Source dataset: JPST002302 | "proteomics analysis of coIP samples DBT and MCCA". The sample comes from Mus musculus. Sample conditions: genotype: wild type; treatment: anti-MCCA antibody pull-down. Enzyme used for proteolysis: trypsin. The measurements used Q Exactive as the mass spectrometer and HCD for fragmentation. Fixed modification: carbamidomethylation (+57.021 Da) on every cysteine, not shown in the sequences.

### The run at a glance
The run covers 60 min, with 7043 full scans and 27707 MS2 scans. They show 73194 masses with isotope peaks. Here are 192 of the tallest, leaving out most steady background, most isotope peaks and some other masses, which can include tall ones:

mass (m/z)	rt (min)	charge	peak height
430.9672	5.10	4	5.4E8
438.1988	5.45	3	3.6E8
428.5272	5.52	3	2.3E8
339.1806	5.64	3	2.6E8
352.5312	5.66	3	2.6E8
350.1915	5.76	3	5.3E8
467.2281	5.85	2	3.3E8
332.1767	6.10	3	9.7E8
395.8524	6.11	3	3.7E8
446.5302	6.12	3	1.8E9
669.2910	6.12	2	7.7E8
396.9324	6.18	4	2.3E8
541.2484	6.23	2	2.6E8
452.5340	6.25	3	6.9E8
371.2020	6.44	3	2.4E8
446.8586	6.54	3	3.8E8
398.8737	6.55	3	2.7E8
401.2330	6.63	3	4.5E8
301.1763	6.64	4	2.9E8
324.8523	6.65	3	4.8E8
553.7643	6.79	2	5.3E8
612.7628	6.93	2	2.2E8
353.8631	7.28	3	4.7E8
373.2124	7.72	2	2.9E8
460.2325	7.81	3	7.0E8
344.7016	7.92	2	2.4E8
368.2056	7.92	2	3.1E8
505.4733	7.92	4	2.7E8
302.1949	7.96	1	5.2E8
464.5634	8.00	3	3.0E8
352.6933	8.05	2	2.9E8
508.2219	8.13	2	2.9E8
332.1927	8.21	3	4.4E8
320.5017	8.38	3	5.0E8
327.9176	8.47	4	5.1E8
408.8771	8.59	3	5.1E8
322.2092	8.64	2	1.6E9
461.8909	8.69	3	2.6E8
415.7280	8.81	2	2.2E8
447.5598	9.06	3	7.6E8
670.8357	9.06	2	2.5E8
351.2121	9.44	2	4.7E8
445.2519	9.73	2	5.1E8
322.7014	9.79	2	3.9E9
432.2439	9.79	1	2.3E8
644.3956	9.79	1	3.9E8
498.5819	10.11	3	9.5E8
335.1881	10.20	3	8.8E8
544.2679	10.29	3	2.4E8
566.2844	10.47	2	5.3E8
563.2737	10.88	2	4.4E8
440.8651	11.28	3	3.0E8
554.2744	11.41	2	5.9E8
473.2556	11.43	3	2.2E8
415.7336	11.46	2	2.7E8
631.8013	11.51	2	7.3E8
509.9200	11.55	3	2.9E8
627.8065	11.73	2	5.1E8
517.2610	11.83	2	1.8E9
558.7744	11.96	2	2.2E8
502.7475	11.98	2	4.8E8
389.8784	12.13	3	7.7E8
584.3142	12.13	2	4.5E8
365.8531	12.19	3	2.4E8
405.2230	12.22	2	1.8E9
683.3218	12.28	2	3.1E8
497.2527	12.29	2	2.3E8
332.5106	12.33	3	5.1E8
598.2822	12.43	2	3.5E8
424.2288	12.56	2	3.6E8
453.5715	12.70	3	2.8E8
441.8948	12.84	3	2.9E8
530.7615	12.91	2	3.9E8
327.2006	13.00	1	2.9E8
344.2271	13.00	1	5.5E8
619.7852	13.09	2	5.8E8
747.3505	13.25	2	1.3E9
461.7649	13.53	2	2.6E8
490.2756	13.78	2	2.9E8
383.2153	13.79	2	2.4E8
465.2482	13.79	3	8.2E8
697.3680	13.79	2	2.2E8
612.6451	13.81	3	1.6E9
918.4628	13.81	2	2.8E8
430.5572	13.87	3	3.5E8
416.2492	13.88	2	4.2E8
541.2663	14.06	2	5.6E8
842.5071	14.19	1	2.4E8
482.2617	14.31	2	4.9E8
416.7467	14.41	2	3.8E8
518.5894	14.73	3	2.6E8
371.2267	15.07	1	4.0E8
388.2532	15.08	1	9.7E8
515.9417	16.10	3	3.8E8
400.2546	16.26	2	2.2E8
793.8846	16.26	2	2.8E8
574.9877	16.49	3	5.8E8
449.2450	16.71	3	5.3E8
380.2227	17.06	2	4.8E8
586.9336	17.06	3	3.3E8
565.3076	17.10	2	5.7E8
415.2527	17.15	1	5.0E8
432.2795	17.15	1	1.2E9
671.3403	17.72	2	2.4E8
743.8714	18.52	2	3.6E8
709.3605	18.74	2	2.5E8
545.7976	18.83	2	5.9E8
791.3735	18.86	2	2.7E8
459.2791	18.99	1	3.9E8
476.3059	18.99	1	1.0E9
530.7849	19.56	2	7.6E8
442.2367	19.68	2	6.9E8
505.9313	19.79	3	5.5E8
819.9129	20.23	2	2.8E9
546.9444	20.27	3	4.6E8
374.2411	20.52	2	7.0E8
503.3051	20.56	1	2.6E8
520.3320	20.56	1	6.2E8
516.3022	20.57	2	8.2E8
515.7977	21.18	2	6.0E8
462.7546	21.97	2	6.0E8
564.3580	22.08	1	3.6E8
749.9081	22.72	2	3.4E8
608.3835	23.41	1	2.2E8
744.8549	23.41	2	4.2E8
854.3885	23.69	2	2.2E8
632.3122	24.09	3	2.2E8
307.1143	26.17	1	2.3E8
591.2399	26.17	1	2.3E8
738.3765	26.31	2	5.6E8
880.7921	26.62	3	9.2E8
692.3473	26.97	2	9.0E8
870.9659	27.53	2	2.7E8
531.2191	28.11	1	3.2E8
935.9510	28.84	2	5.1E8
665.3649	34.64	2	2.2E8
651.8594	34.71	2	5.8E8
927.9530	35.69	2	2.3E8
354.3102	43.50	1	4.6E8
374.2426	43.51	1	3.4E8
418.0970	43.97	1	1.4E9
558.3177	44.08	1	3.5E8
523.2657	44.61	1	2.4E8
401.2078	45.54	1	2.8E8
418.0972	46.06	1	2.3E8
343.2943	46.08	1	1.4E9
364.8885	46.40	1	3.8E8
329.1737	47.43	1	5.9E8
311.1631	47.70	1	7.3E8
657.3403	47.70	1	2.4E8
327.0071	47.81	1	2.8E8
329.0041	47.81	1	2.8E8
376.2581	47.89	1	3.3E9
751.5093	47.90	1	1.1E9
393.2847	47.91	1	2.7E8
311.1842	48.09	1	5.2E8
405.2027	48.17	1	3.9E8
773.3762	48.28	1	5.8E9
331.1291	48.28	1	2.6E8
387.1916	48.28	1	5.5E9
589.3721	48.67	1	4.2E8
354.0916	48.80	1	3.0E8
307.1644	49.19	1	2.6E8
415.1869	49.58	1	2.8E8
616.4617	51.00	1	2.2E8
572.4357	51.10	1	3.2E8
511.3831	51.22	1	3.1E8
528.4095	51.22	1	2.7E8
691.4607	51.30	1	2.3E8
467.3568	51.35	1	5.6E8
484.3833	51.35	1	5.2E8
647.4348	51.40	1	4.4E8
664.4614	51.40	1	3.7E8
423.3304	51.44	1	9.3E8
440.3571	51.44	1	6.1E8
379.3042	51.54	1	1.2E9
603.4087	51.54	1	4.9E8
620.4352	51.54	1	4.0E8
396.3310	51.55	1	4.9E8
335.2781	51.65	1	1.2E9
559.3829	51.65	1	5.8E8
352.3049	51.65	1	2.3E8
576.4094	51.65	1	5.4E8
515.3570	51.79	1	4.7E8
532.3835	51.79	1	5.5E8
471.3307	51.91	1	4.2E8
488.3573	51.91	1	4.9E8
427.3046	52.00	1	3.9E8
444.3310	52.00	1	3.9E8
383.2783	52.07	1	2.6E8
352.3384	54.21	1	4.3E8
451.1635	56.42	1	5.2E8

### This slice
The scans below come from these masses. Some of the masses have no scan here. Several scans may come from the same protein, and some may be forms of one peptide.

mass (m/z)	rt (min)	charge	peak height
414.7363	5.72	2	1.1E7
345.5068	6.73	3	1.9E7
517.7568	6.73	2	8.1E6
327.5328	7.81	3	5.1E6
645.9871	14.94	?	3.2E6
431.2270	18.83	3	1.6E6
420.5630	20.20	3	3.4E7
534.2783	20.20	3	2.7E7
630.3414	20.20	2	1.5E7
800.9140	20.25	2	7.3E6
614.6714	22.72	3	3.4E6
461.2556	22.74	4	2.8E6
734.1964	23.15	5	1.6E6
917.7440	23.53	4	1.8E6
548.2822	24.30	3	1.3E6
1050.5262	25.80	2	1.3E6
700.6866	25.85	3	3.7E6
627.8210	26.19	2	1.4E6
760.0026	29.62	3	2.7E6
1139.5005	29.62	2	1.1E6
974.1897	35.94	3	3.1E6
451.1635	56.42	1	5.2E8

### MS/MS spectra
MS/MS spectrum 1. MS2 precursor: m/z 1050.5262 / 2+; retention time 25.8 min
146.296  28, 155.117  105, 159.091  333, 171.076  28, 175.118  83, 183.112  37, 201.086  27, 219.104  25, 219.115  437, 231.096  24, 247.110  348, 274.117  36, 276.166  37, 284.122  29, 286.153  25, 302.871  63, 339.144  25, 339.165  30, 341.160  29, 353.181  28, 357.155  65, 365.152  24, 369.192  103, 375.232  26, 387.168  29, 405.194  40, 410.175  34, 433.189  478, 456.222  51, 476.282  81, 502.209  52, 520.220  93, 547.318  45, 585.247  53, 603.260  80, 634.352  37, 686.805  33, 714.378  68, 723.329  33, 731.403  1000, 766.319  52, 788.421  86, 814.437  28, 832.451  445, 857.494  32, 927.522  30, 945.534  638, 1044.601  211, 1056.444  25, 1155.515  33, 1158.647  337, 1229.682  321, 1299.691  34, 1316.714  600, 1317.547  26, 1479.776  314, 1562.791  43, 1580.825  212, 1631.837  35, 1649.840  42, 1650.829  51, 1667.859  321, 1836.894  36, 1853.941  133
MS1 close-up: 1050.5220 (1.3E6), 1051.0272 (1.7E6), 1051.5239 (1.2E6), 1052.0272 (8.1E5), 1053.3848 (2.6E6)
Interpreted peaks: 159.091 [imm. W], 175.118 [y1+], 183.112 [b2-CH4SO+], 219.115 [a2+], 247.110 [b2+], 274.117 [internal WS], 276.166 [y2+], 286.153 [internal VW], 369.192 [b3-CH4SO+], 375.232 [y3+], 405.194 [a3+], 433.189 [b3+], 456.222 [b4-CH4SO+], 476.282 [y4+], 502.209 [b4-H2O+], 520.220 [b4+], 547.318 [y5+], 603.260 [b5-H2O+], 634.352 [y6+], 714.378 [y7-NH3+], 731.403 [y7+], 766.319 [b6-H2O+], 814.437 [y8-H2O+], 832.451 [y8+], 927.522 [y9-H2O+], 945.534 [y9+], 1044.601 [y10+], 1056.444 [b9+], 1155.515 [b10+], 1158.647 [y11+], 1229.682 [y12+], 1299.691 [y13-NH3+], 1316.714 [y13+], 1479.776 [y14+], 1580.825 [y15+], 1649.840 [y16-H2O+], 1650.829 [y16-NH3+], 1667.859 [y16+], 1836.894 [y17-NH3+], 1853.941 [y17+]
What it could be: {"M(ox)VWSTYSANVLTPSATVTR": 0.99}

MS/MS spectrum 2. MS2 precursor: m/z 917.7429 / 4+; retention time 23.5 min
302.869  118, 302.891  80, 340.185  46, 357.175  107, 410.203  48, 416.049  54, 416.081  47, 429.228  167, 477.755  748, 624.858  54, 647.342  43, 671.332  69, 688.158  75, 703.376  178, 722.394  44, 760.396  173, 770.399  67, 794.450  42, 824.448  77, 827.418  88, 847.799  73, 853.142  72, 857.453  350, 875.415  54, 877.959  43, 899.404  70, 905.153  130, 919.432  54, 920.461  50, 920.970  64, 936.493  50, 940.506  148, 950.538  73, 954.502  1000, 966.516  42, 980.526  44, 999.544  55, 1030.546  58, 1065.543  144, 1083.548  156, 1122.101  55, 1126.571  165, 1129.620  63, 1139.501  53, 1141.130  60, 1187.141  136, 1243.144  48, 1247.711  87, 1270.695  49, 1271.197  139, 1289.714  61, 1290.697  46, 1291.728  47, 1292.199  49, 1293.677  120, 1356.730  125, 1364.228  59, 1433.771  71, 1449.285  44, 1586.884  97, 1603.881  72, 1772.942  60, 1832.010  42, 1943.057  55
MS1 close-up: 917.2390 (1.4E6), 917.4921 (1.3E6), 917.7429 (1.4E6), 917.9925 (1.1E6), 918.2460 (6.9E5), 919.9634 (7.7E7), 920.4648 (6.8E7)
Interpreted peaks: 340.185 [internal PIE], 357.175 [internal GIGE], 410.203 [internal PPTN], 429.228 [y8++], 477.755 [y9++], 647.342 [y12++], 671.332 [b6+], 703.376 [y6+], 760.396 [y7+], 770.399 [b7+], 827.418 [b8+], 857.453 [y8+], 936.493 [y9-H2O+], 940.506 [b9+], 954.502 [y9+], 980.526 [b19++], 1065.543 [y10-H2O+], 1083.548 [y10+], 1122.101 [y21++], 1126.571 [b11+], 1129.620 [b22++], 1187.141 [b23++], 1270.695 [y24++], 1271.197 [y24++ isotope], 1292.199 [b25++], 1293.677 [y12+], 1356.730 [b26++]
What it could be: {"VKAENEVGIGEPSLPSRPVVAKDPIEPPGPPTNFK as its M+2 isotope": 0.90}

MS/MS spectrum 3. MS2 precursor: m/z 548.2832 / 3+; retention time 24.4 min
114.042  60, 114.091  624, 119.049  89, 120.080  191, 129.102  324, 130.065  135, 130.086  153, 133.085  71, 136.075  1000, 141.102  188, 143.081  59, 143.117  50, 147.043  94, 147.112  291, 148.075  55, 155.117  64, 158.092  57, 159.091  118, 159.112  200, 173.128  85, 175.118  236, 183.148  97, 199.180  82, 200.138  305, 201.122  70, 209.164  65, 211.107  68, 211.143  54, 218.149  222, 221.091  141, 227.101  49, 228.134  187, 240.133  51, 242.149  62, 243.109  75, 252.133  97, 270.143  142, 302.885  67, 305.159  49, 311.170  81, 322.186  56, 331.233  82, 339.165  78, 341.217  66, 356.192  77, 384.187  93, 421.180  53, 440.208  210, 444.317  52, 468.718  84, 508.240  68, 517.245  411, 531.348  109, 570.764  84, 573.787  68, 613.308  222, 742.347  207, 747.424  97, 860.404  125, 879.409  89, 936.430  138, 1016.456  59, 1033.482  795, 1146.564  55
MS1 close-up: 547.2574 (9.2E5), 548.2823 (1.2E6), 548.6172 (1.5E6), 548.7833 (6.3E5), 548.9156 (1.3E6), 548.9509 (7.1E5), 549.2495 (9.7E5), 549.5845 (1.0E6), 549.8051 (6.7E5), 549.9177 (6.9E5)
Interpreted peaks: 114.091 [a1+], 120.080 [imm. F], 136.075 [imm. Y], 158.092 [y1-NH3+], 175.118 [y1+], 183.148 [internal LP-CO], 200.138 [internal NL-CO], 211.143 [internal LP], 228.134 [internal NL], 242.149 [a2+], 243.109 [internal QN], 252.133 [b2-H2O+], 270.143 [b2+], 305.159 [y2-NH3+], 322.186 [y2+], 341.217 [internal NLL], 356.192 [a3+], 384.187 [b3+], 421.180 [internal PGHE], 440.208 [y6++], 468.718 [y7++], 508.240 [y8-H2O++], 517.245 [y8++], 573.787 [y9++], 613.308 [y4+], 742.347 [y5+], 879.409 [y6+], 936.430 [y7+], 1016.456 [y8-NH3+], 1033.482 [y8+], 1146.564 [y9+]
What it could be: {"(ac)-VQNLLPGHEYQFR": 0.70}

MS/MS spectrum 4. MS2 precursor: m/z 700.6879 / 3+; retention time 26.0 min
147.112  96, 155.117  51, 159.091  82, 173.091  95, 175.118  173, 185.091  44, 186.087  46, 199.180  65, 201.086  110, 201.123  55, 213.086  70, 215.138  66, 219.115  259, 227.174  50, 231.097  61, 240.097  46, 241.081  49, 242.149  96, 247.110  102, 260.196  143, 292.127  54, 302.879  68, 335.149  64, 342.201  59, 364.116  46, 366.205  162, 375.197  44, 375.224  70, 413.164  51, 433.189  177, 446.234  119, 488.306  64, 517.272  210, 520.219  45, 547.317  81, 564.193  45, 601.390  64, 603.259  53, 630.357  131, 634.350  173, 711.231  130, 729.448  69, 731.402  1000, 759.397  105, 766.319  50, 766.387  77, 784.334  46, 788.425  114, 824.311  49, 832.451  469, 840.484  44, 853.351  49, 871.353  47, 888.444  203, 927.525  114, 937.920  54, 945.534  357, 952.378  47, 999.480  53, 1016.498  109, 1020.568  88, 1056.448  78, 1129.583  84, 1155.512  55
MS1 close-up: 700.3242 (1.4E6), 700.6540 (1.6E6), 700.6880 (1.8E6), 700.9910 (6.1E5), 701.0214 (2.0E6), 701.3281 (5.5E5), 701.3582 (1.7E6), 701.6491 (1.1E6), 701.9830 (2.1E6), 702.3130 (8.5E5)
Same neutral mass as scan 1, at another charge and at about the same time. Recurring here: that scan's b9+, b10+, y1+, y5+, y6+, y7+, y8+ and y9+.
Interpreted peaks: 159.091 [imm. W], 173.091 [internal AT], 175.118 [y1+], 185.091 [internal PS], 186.087 [internal AN], 201.123 [internal TV], 215.138 [internal LT], 219.115 [a2+], 247.110 [b2+], 366.205 [y7++], 433.189 [b3+], 520.219 [b4+], 547.317 [y5+], 603.259 [b5-H2O+], 634.350 [y6+], 731.402 [y7+], 766.319 [b6-H2O+], 784.334 [b6+], 832.451 [y8+], 853.351 [b7-H2O+], 927.525 [y9-H2O+], 945.534 [y9+], 1056.448 [b9+], 1155.512 [b10+]
What it could be: {"M(ox)VWSTYSANVLTPSATVTR": 0.99}

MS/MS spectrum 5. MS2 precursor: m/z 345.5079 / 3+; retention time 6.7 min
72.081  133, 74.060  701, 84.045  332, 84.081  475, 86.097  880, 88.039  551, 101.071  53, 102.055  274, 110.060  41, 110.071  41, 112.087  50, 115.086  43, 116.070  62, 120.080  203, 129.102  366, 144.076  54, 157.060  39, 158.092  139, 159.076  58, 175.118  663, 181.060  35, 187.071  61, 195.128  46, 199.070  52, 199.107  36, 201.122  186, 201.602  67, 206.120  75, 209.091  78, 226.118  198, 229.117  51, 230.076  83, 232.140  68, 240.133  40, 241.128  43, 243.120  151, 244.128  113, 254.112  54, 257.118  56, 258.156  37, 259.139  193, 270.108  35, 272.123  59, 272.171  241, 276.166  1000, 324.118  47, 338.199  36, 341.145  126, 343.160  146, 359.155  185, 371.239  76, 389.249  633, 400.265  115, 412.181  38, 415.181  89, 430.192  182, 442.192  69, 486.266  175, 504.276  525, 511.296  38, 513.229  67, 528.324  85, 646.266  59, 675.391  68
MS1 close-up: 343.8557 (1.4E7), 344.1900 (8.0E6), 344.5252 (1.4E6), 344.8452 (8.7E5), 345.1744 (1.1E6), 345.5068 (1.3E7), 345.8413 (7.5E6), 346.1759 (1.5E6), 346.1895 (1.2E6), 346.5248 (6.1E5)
Interpreted peaks: 74.060 [imm. T], 84.081 [imm. K-NH3], 86.097 [imm. L/I], 88.039 [a1+], 112.087 [imm. R-NH3], 158.092 [y1-NH3+], 159.076 [internal DA-CO], 175.118 [y1+], 187.071 [internal DA], 195.128 [y3++], 201.122 [internal DL-CO], 226.118 [b2-H2O+], 229.117 [internal DL], 244.128 [b2+], 257.118 [b5-H2O++], 258.156 [y2-H2O+], 259.139 [y2-NH3+], 276.166 [y2+], 341.145 [b3-H2O+], 359.155 [b3+], 371.239 [y3-H2O+], 389.249 [y3+], 412.181 [b4-H2O+], 430.192 [b4+], 486.266 [y4-H2O+], 504.276 [y4+], 513.229 [b5-H2O+], 646.266 [b6+]
What it could be: {"DKDATDLTR": 0.99}

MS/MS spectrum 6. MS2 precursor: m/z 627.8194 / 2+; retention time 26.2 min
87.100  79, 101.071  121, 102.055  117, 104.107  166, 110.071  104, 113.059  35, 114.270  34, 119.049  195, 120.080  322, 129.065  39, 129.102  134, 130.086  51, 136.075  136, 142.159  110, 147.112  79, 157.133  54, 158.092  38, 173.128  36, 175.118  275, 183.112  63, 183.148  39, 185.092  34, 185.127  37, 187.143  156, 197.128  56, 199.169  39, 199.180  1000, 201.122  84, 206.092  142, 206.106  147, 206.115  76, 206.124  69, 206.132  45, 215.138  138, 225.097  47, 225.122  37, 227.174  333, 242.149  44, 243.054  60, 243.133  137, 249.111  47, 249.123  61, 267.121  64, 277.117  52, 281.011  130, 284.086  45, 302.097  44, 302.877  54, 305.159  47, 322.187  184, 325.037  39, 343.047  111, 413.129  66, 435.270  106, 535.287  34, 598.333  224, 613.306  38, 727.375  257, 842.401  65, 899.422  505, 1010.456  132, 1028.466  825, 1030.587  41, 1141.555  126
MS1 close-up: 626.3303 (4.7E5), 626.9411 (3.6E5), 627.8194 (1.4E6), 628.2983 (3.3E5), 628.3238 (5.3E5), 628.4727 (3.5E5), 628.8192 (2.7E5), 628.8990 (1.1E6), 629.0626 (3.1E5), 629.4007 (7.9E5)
Interpreted peaks: 102.055 [imm. E], 120.080 [imm. F], 136.075 [imm. Y], 158.092 [y1-NH3+], 175.118 [y1+], 199.180 [a2+], 215.138 [internal IE-CO], 225.122 [internal IE-H2O], 227.174 [b2+], 243.133 [internal IE], 284.086 [internal EGN(deam)-H2O], 302.097 [internal EGN(deam)], 305.159 [y2-NH3+], 322.187 [y2+], 435.270 [y3+], 598.333 [y4+], 727.375 [y5+], 842.401 [y6+], 899.422 [y7+], 1010.456 [y8-H2O+], 1028.466 [y8+], 1141.555 [y9+]
What it could be: {"LIEGN(deam)EYIFR": 0.50, "LLEGN(deam)EYIFR": 0.50}

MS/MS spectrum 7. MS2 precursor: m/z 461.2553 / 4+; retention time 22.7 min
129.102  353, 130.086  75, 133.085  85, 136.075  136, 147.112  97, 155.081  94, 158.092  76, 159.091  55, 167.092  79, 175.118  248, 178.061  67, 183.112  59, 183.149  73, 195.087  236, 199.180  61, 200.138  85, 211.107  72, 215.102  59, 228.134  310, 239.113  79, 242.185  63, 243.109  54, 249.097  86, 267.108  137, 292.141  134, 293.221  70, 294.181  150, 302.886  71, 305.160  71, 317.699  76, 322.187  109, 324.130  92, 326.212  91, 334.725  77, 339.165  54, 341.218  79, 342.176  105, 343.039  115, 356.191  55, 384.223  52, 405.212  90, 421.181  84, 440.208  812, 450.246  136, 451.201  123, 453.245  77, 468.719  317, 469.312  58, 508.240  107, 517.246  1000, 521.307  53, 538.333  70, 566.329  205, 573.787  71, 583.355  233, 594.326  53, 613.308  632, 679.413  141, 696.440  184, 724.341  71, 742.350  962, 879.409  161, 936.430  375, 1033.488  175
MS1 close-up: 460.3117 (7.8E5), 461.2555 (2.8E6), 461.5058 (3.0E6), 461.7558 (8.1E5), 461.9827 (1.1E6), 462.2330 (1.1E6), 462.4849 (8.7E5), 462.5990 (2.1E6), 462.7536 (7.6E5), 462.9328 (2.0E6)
Interpreted peaks: 136.075 [imm. Y], 155.081 [internal PG], 158.092 [y1-NH3+], 167.092 [internal GH-CO], 175.118 [y1+], 195.087 [internal GH], 200.138 [internal VQ-CO], 228.134 [internal VQ], 239.113 [internal HE-CO], 242.185 [b2+], 243.109 [internal QN], 249.097 [internal HE-H2O], 267.108 [internal HE], 292.141 [internal PGH], 305.160 [y2-NH3+], 322.187 [y2+], 324.130 [internal GHE], 341.218 [internal NLL], 342.176 [internal VQN], 356.191 [internal QNL], 421.181 [internal PGHE], 440.208 [y6++], 450.246 [y3+], 468.719 [y7++], 469.312 [b4+], 508.240 [y8-H2O++], 517.246 [y8++], 566.329 [b5-NH3+], 573.787 [y9++], 583.355 [b5+], 613.308 [y4+], 679.413 [b6-NH3+], 696.440 [b6+], 724.341 [y5-H2O+], 742.350 [y5+], 879.409 [y6+], 936.430 [y7+], 1033.488 [y8+]
What it could be: {"LKVQNLLPGHEYQFR": 0.99}

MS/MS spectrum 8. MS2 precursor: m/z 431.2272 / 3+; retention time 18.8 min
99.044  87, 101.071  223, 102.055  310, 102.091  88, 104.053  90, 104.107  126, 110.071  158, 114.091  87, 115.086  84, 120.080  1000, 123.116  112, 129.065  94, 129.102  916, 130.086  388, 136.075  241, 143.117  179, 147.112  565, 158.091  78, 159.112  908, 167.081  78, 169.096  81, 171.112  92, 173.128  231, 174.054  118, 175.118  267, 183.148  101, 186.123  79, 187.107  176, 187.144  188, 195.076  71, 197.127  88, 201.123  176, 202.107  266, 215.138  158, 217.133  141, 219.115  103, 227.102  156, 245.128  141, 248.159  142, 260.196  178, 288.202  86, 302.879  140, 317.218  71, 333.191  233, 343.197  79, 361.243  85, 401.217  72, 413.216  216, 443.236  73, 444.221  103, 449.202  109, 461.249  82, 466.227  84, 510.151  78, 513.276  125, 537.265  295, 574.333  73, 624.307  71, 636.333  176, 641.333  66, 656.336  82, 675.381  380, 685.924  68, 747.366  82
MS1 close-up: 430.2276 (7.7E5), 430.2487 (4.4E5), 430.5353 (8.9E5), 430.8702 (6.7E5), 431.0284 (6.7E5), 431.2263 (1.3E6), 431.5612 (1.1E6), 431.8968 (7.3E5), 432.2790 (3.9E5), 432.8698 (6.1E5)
Interpreted peaks: 102.055 [imm. E], 120.080 [imm. F], 129.102 [y1-H2O+], 130.086 [y1-NH3+], 147.112 [y1+], 169.096 [b2-NH3+], 186.123 [b2+], 248.159 [y2+], 413.216 [b4-NH3+], 449.202 [y3-NH3+], 466.227 [y3+], 537.265 [y4+], 636.333 [y5+], 656.336 [b6+], 747.366 [y6-H2O+]
What it could be: {"GKPFPEVAW(diox)TK": 0.90}

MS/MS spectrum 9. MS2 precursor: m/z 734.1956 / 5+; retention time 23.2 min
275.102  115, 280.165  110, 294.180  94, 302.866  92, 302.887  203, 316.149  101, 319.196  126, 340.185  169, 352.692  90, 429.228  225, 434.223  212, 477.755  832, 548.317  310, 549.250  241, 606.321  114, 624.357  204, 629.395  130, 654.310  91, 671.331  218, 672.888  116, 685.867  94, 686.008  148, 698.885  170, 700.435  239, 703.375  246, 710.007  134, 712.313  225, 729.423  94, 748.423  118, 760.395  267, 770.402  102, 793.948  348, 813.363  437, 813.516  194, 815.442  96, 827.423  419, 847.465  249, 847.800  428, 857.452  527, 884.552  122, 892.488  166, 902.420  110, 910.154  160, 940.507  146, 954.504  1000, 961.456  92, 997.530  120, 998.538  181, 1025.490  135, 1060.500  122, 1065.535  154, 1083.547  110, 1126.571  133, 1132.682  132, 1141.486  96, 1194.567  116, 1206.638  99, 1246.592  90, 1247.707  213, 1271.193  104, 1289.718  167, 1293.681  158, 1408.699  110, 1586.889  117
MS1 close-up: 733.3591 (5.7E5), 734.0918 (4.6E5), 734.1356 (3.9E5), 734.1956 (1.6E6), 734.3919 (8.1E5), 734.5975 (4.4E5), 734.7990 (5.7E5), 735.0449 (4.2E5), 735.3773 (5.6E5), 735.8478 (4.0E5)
Interpreted peaks: 294.180 [y2+], 340.185 [internal PIE], 429.228 [y8++], 477.755 [y9++], 606.321 [y5+], 654.310 [b6-NH3+], 671.331 [b6+], 703.375 [y6+], 760.395 [y7+], 770.402 [b7+], 827.423 [b8+], 847.465 [y24+++], 847.800 [y24+++ isotope], 857.452 [y8+], 940.507 [b9+], 954.504 [y9+], 997.530 [b10+], 998.538 [b10+ isotope], 1065.535 [y10-H2O+], 1083.547 [y10+], 1126.571 [b11+], 1293.681 [y12+], 1408.699 [y13+]
What it could be: {"VKAENEVGIGEPSLPSRPVVAKDPIEPPGPPTNFK as its M+1 isotope": 0.90}

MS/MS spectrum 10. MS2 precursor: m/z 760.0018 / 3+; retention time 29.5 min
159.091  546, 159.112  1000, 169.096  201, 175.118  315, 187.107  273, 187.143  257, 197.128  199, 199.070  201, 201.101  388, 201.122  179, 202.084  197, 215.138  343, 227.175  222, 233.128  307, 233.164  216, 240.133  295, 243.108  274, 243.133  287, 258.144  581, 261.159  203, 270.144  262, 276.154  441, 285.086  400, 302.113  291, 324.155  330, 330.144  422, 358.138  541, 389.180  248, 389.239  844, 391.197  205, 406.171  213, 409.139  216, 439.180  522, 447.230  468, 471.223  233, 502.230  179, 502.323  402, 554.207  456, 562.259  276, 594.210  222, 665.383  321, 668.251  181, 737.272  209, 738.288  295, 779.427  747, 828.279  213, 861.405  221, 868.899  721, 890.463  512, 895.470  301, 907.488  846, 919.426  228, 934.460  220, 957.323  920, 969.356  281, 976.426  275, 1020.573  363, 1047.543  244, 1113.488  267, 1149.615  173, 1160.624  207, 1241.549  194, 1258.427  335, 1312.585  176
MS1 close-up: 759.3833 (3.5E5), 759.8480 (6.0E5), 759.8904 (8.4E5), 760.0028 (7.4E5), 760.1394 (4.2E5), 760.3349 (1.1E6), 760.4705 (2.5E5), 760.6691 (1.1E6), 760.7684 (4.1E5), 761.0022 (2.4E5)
Interpreted peaks: 159.091 [imm. W], 258.144 [y2-H2O+], 276.154 [y2+], 302.113 [b2+], 324.155 [internal PPE], 389.239 [y3+], 391.197 [internal NYI], 406.171 [internal QNY], 439.180 [internal DPPE], 502.323 [y4+], 554.207 [internal PPEDD], 665.383 [y5+], 779.427 [y6+], 890.463 [y7-NH3+], 907.488 [y7+], 969.356 [b9+], 1020.573 [y8+], 1149.615 [y9+], 1258.427 [b11+]
What it could be: {"WDPPEDDGGCEIQNYILEK": 0.99}

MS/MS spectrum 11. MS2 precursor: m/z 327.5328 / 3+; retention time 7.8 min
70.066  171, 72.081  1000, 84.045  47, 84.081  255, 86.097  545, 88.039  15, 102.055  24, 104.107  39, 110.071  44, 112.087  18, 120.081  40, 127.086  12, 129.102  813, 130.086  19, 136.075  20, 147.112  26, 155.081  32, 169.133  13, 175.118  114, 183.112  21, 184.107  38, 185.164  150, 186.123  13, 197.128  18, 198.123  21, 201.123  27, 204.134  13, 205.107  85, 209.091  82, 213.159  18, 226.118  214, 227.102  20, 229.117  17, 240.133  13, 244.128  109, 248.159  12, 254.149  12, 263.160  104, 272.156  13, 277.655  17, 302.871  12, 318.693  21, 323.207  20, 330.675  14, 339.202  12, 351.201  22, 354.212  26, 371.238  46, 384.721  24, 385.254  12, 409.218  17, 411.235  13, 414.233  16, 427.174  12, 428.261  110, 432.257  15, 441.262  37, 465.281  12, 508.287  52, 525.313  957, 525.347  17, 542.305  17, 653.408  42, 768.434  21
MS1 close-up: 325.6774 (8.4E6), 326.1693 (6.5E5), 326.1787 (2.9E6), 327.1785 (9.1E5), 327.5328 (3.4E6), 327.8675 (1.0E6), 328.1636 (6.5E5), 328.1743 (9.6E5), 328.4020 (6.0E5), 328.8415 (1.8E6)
Interpreted peaks: 70.066 [imm. P], 72.081 [imm. V], 84.081 [imm. K-NH3], 86.097 [imm. L/I], 88.039 [imm. D], 112.087 [imm. R-NH3], 127.086 [internal PG-CO], 155.081 [internal PG], 169.133 [internal PV-CO], 175.118 [y1+], 185.164 [a2+], 186.123 [y3++], 197.128 [internal PV], 201.123 [internal LD-CO], 213.159 [b2+], 229.117 [internal LD], 244.128 [internal DK], 254.149 [internal GPV], 263.160 [y5++], 318.693 [y6-NH3++], 351.201 [internal PGPV], 371.238 [y3+], 384.721 [y7++], 411.235 [y4-NH3+], 428.261 [y4+], 432.257 [y8-H2O++], 441.262 [y8++], 508.287 [y5-NH3+], 525.313 [y5+], 653.408 [y6+], 768.434 [y7+]
What it could be: {"VLDKPGPVR": 0.99}

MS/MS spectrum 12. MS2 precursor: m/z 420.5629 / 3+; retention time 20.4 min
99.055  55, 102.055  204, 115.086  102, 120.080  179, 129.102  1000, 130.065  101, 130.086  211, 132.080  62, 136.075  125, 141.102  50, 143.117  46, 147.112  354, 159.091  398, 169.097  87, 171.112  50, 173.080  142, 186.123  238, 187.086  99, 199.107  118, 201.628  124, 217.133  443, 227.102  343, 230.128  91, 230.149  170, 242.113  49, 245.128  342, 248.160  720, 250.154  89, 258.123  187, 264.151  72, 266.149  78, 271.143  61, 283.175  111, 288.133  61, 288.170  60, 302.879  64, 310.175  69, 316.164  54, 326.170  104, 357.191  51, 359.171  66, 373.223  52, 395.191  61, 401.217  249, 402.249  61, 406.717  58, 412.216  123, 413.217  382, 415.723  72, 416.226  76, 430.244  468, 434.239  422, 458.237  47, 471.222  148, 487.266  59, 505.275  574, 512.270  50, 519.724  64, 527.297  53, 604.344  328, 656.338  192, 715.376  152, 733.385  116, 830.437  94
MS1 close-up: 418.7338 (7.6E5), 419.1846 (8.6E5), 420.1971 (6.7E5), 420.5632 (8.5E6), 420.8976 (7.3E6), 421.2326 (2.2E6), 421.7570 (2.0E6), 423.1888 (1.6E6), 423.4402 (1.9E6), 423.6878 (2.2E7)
Against scan 8, the neutral mass is about 31.99 Da lighter. The peaks in common include that scan's b2+, b6+, y1+ and y2+. Moved by the same mass: that scan's y3+ to 434.239, y4+ to 505.275, y5+ to 604.344.
Interpreted peaks: 102.055 [imm. E], 120.080 [imm. F], 129.102 [y1-H2O+], 130.086 [y1-NH3+], 143.117 [internal VA-CO], 147.112 [y1+], 159.091 [imm. W], 169.097 [b2-NH3+], 171.112 [internal VA], 186.123 [b2+], 199.107 [internal PE-CO], 217.133 [internal PF-CO], 227.102 [internal PE], 230.128 [internal AW-CO], 230.149 [y2-H2O+], 245.128 [internal PF], 248.160 [y2+], 258.123 [internal AW], 264.151 [b5++], 266.149 [b3-NH3+], 283.175 [b3+], 288.133 [internal WT], 326.170 [internal PEV], 357.191 [internal VAW], 359.171 [internal AWT], 373.223 [internal KPF], 402.249 [a4+], 406.717 [y7-H2O++], 413.217 [b4-NH3+], 415.723 [y7++], 416.226 [y3-H2O+], 430.244 [b4+], 434.239 [y3+], 458.237 [internal VAWT], 471.222 [internal PFPE], 487.266 [y4-H2O+], 505.275 [y4+], 527.297 [b5+], 604.344 [y5+], 656.338 [b6+], 715.376 [y6-H2O+], 733.385 [y6+], 830.437 [y7+]
What it could be: {"GKPFPEVAWTK": 0.99}

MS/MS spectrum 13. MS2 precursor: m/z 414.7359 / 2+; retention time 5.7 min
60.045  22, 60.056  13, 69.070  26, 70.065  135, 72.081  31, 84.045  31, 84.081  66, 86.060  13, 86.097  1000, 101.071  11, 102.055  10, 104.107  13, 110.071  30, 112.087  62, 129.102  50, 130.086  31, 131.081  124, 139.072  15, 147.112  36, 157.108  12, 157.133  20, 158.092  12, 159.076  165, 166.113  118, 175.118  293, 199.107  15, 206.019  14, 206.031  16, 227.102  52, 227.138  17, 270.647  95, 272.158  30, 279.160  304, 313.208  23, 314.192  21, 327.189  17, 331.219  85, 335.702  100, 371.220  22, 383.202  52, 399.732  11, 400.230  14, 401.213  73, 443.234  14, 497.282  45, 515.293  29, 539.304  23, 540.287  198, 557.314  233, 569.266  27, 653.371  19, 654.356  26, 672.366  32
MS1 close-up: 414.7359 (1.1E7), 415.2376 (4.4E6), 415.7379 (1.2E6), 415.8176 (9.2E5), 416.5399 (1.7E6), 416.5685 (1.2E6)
Interpreted peaks: 60.045 [a1+], 70.065 [imm. P], 84.045 [imm. E-H2O], 86.097 [imm. L/I], 102.055 [imm. E], 112.087 [imm. R-NH3], 131.081 [a2+], 157.108 [y1-H2O+], 158.092 [y1-NH3+], 159.076 [b2+], 175.118 [y1+], 199.107 [internal PE-CO], 227.102 [internal PE], 270.647 [y4-NH3++], 272.158 [b3+], 279.160 [y4++], 313.208 [y2-H2O+], 314.192 [y2-NH3+], 327.189 [y5-NH3++], 331.219 [y2+], 335.702 [y5++], 371.220 [y6++], 383.202 [internal PER], 443.234 [y3-NH3+], 539.304 [y4-H2O+], 540.287 [y4-NH3+], 557.314 [y4+], 653.371 [y5-NH3+], 654.356 [b6+]
What it could be: {"SAIPERR": 0.99}

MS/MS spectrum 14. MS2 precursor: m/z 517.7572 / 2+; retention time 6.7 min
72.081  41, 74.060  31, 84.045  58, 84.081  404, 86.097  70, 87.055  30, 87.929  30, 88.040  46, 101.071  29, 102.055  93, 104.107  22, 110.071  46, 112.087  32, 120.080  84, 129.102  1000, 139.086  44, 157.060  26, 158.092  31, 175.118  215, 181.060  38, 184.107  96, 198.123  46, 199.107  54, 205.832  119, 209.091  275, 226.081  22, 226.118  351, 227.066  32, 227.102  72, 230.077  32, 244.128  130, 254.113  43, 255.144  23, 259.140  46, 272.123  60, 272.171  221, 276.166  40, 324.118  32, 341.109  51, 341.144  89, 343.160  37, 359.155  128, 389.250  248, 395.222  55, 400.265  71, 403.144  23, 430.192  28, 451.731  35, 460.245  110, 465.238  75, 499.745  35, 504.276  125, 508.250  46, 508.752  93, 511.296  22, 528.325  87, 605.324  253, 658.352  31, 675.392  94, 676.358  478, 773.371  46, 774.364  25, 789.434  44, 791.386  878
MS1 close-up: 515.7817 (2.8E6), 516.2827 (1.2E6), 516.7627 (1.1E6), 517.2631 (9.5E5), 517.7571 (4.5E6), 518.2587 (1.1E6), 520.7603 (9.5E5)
The same neutral mass as scan 5, in a different charge state and at about the same time. Shared peaks include scan 5's b2+, b3+, b4+, y1+, y2+, y3+ and y4+.
Interpreted peaks: 74.060 [imm. T], 84.081 [imm. K-NH3], 86.097 [imm. L/I], 88.040 [a1+], 112.087 [imm. R-NH3], 158.092 [y1-NH3+], 175.118 [y1+], 226.118 [b2-H2O+], 227.102 [b2-NH3+], 244.128 [b2+], 259.140 [y2-NH3+], 276.166 [y2+], 341.144 [b3-H2O+], 359.155 [b3+], 389.250 [y3+], 403.144 [internal DATD], 430.192 [b4+], 451.731 [y8-NH3++], 460.245 [y8++], 504.276 [y4+], 508.752 [prec-H2O++], 605.324 [y5+], 658.352 [y6-H2O+], 676.358 [y6+], 773.371 [y7-H2O+], 774.364 [y7-NH3+], 791.386 [y7+]
What it could be: {"DKDATDLTR": 0.99}

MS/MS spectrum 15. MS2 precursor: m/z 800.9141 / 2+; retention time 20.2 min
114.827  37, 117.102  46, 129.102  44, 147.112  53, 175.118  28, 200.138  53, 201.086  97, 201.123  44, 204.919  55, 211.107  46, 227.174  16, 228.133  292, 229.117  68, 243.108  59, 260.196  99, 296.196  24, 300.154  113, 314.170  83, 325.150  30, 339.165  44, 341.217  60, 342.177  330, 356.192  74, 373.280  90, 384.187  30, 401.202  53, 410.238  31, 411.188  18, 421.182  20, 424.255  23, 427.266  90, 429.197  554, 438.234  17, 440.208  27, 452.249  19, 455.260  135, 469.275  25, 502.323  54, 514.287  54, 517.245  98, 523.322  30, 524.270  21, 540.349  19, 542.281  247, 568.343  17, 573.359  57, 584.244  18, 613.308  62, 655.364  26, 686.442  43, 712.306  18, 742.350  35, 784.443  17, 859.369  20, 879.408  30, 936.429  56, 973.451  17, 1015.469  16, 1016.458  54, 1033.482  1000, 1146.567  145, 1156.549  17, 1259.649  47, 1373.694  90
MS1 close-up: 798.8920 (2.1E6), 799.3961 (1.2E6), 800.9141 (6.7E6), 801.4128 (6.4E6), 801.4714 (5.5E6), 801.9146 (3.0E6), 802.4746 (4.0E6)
Against scan 7, the neutral mass is about 241.18 Da lighter. Shared peaks include scan 7's y1+, y4+, y5+, y6+, y6++, y7+, y8+ and y8++. Shifted by that mass: scan 7's b4+ to 228.133 (b2+ here), b5+ to 342.177 (b3+ here), b6+ to 455.260 (b4+ here).
Interpreted peaks: 175.118 [y1+], 200.138 [a2+], 211.107 [b2-NH3+], 227.174 [internal LL], 228.133 [b2+], 243.108 [internal QN], 325.150 [b3-NH3+], 341.217 [internal NLL], 342.177 [b3+], 356.192 [internal QNL], 421.182 [internal PGHE], 427.266 [a4+], 438.234 [b4-NH3+], 440.208 [y6++], 455.260 [b4+], 469.275 [internal QNLL], 517.245 [y8++], 540.349 [a5+], 568.343 [b5+], 584.244 [internal PGHEY], 613.308 [y4+], 712.306 [internal PGHEYQ], 742.350 [y5+], 879.408 [y6+], 936.429 [y7+], 1015.469 [y8-H2O+], 1016.458 [y8-NH3+], 1033.482 [y8+], 1146.567 [y9+], 1259.649 [y10+], 1373.694 [y11+]
What it could be: {"VQNLLPGHEYQFR": 0.99}

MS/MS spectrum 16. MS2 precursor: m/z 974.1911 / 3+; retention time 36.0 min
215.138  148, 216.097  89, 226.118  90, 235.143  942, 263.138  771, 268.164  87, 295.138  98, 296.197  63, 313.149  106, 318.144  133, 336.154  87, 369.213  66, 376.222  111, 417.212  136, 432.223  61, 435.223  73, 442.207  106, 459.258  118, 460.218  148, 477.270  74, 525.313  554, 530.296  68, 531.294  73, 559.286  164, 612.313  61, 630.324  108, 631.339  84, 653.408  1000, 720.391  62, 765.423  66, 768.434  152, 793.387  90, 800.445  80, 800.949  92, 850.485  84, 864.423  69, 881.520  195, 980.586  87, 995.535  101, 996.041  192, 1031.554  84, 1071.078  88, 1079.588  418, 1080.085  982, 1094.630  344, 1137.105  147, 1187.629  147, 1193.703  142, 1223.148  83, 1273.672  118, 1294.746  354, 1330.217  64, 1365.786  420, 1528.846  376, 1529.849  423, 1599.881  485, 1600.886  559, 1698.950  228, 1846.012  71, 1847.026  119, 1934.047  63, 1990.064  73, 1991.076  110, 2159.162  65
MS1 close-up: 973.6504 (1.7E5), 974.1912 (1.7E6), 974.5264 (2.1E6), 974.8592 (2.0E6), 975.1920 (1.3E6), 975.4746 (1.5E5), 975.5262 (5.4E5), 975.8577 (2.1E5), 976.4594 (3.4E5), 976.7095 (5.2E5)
Against scan 11, this peptide measures about 1939.97 Da heavier. The peaks in common include that scan's y5+, y6+ and y7+.
Interpreted peaks: 215.138 [internal IT], 216.097 [internal TN], 226.118 [internal PAG], 235.143 [a2+], 263.138 [b2+], 295.138 [internal TNP-H2O], 313.149 [internal TNP], 318.144 [internal YAT-H2O], 336.154 [internal YAT], 376.222 [b3+], 435.223 [internal YATV], 459.258 [b4-H2O+], 460.218 [internal PAGSF], 477.270 [b4+], 525.313 [y5+], 530.296 [b5-H2O+], 559.286 [internal PAGSFV], 631.339 [b6-H2O+], 653.408 [y6+], 768.434 [y7+], 800.445 [y15++], 800.949 [y15++ isotope], 881.520 [y8+], 980.586 [y9+], 995.535 [y19++], 996.041 [y19++ isotope], 1071.078 [y21-NH3++], 1079.588 [y21++], 1080.085 [y21++ isotope], 1094.630 [y10+], 1193.703 [y11+], 1294.746 [y12+], 1365.786 [y13+], 1528.846 [y14+], 1529.849 [y14+ isotope], 1599.881 [y15+], 1600.886 [y15+ isotope], 1698.950 [y16+], 1846.012 [y17+], 1847.026 [y17+ isotope], 1990.064 [y19+], 1991.076 [y19+ isotope]
What it could be: {"YVITATNPAGSFVAYATVNVLDKPGPVR": 0.99}

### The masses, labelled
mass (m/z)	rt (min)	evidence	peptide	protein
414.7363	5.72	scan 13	SAIPERR	Ttn (or a close relative)
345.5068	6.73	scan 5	DKDATDLTR	Ttn
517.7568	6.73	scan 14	DKDATDLTR	Ttn
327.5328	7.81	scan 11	VLDKPGPVR	Ttn
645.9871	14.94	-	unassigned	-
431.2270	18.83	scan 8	GKPFPEVAW(diox)TK	Ttn
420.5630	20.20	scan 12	GKPFPEVAWTK	Ttn
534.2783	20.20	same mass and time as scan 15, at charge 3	VQNLLPGHEYQFR	Ttn
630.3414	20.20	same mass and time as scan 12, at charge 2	GKPFPEVAWTK	Ttn
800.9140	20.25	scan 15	VQNLLPGHEYQFR	Ttn
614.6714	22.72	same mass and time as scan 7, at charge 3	LKVQNLLPGHEYQFR	Ttn
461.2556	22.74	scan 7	LKVQNLLPGHEYQFR	Ttn
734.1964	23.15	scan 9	VKAENEVGIGEPSLPSRPVVAKDPIEPPGPPTNFK as its M+1 isotope	Ttn
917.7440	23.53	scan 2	VKAENEVGIGEPSLPSRPVVAKDPIEPPGPPTNFK as its M+2 isotope	Ttn
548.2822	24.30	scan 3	(ac)-VQNLLPGHEYQFR (uncertain)	Ttn, if the peptide is right
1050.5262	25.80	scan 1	M(ox)VWSTYSANVLTPSATVTR	Ttn
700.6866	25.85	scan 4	M(ox)VWSTYSANVLTPSATVTR	Ttn
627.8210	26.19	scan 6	LIEGN(deam)EYIFR (I or L uncertain)	Ttn
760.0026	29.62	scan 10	WDPPEDDGGCEIQNYILEK	Ttn
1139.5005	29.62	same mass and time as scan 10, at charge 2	WDPPEDDGGCEIQNYILEK	Ttn
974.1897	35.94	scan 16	YVITATNPAGSFVAYATVNVLDKPGPVR	Ttn
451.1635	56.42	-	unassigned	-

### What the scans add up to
- Scans 1, 2, 4, 5, 6, 7, 8, 9, 10, 11, 12, 13, 14, 15 and 16: 11 peptides of Titin (Ttn, A2ASS6). These scans cover residues 20016-20035, 20063-20090, 20106-20124, 20130-20158 and 20237-20293 of its 35213 residues. 1 of the peptides could also come from a close relative. Scan 3 may belong here too.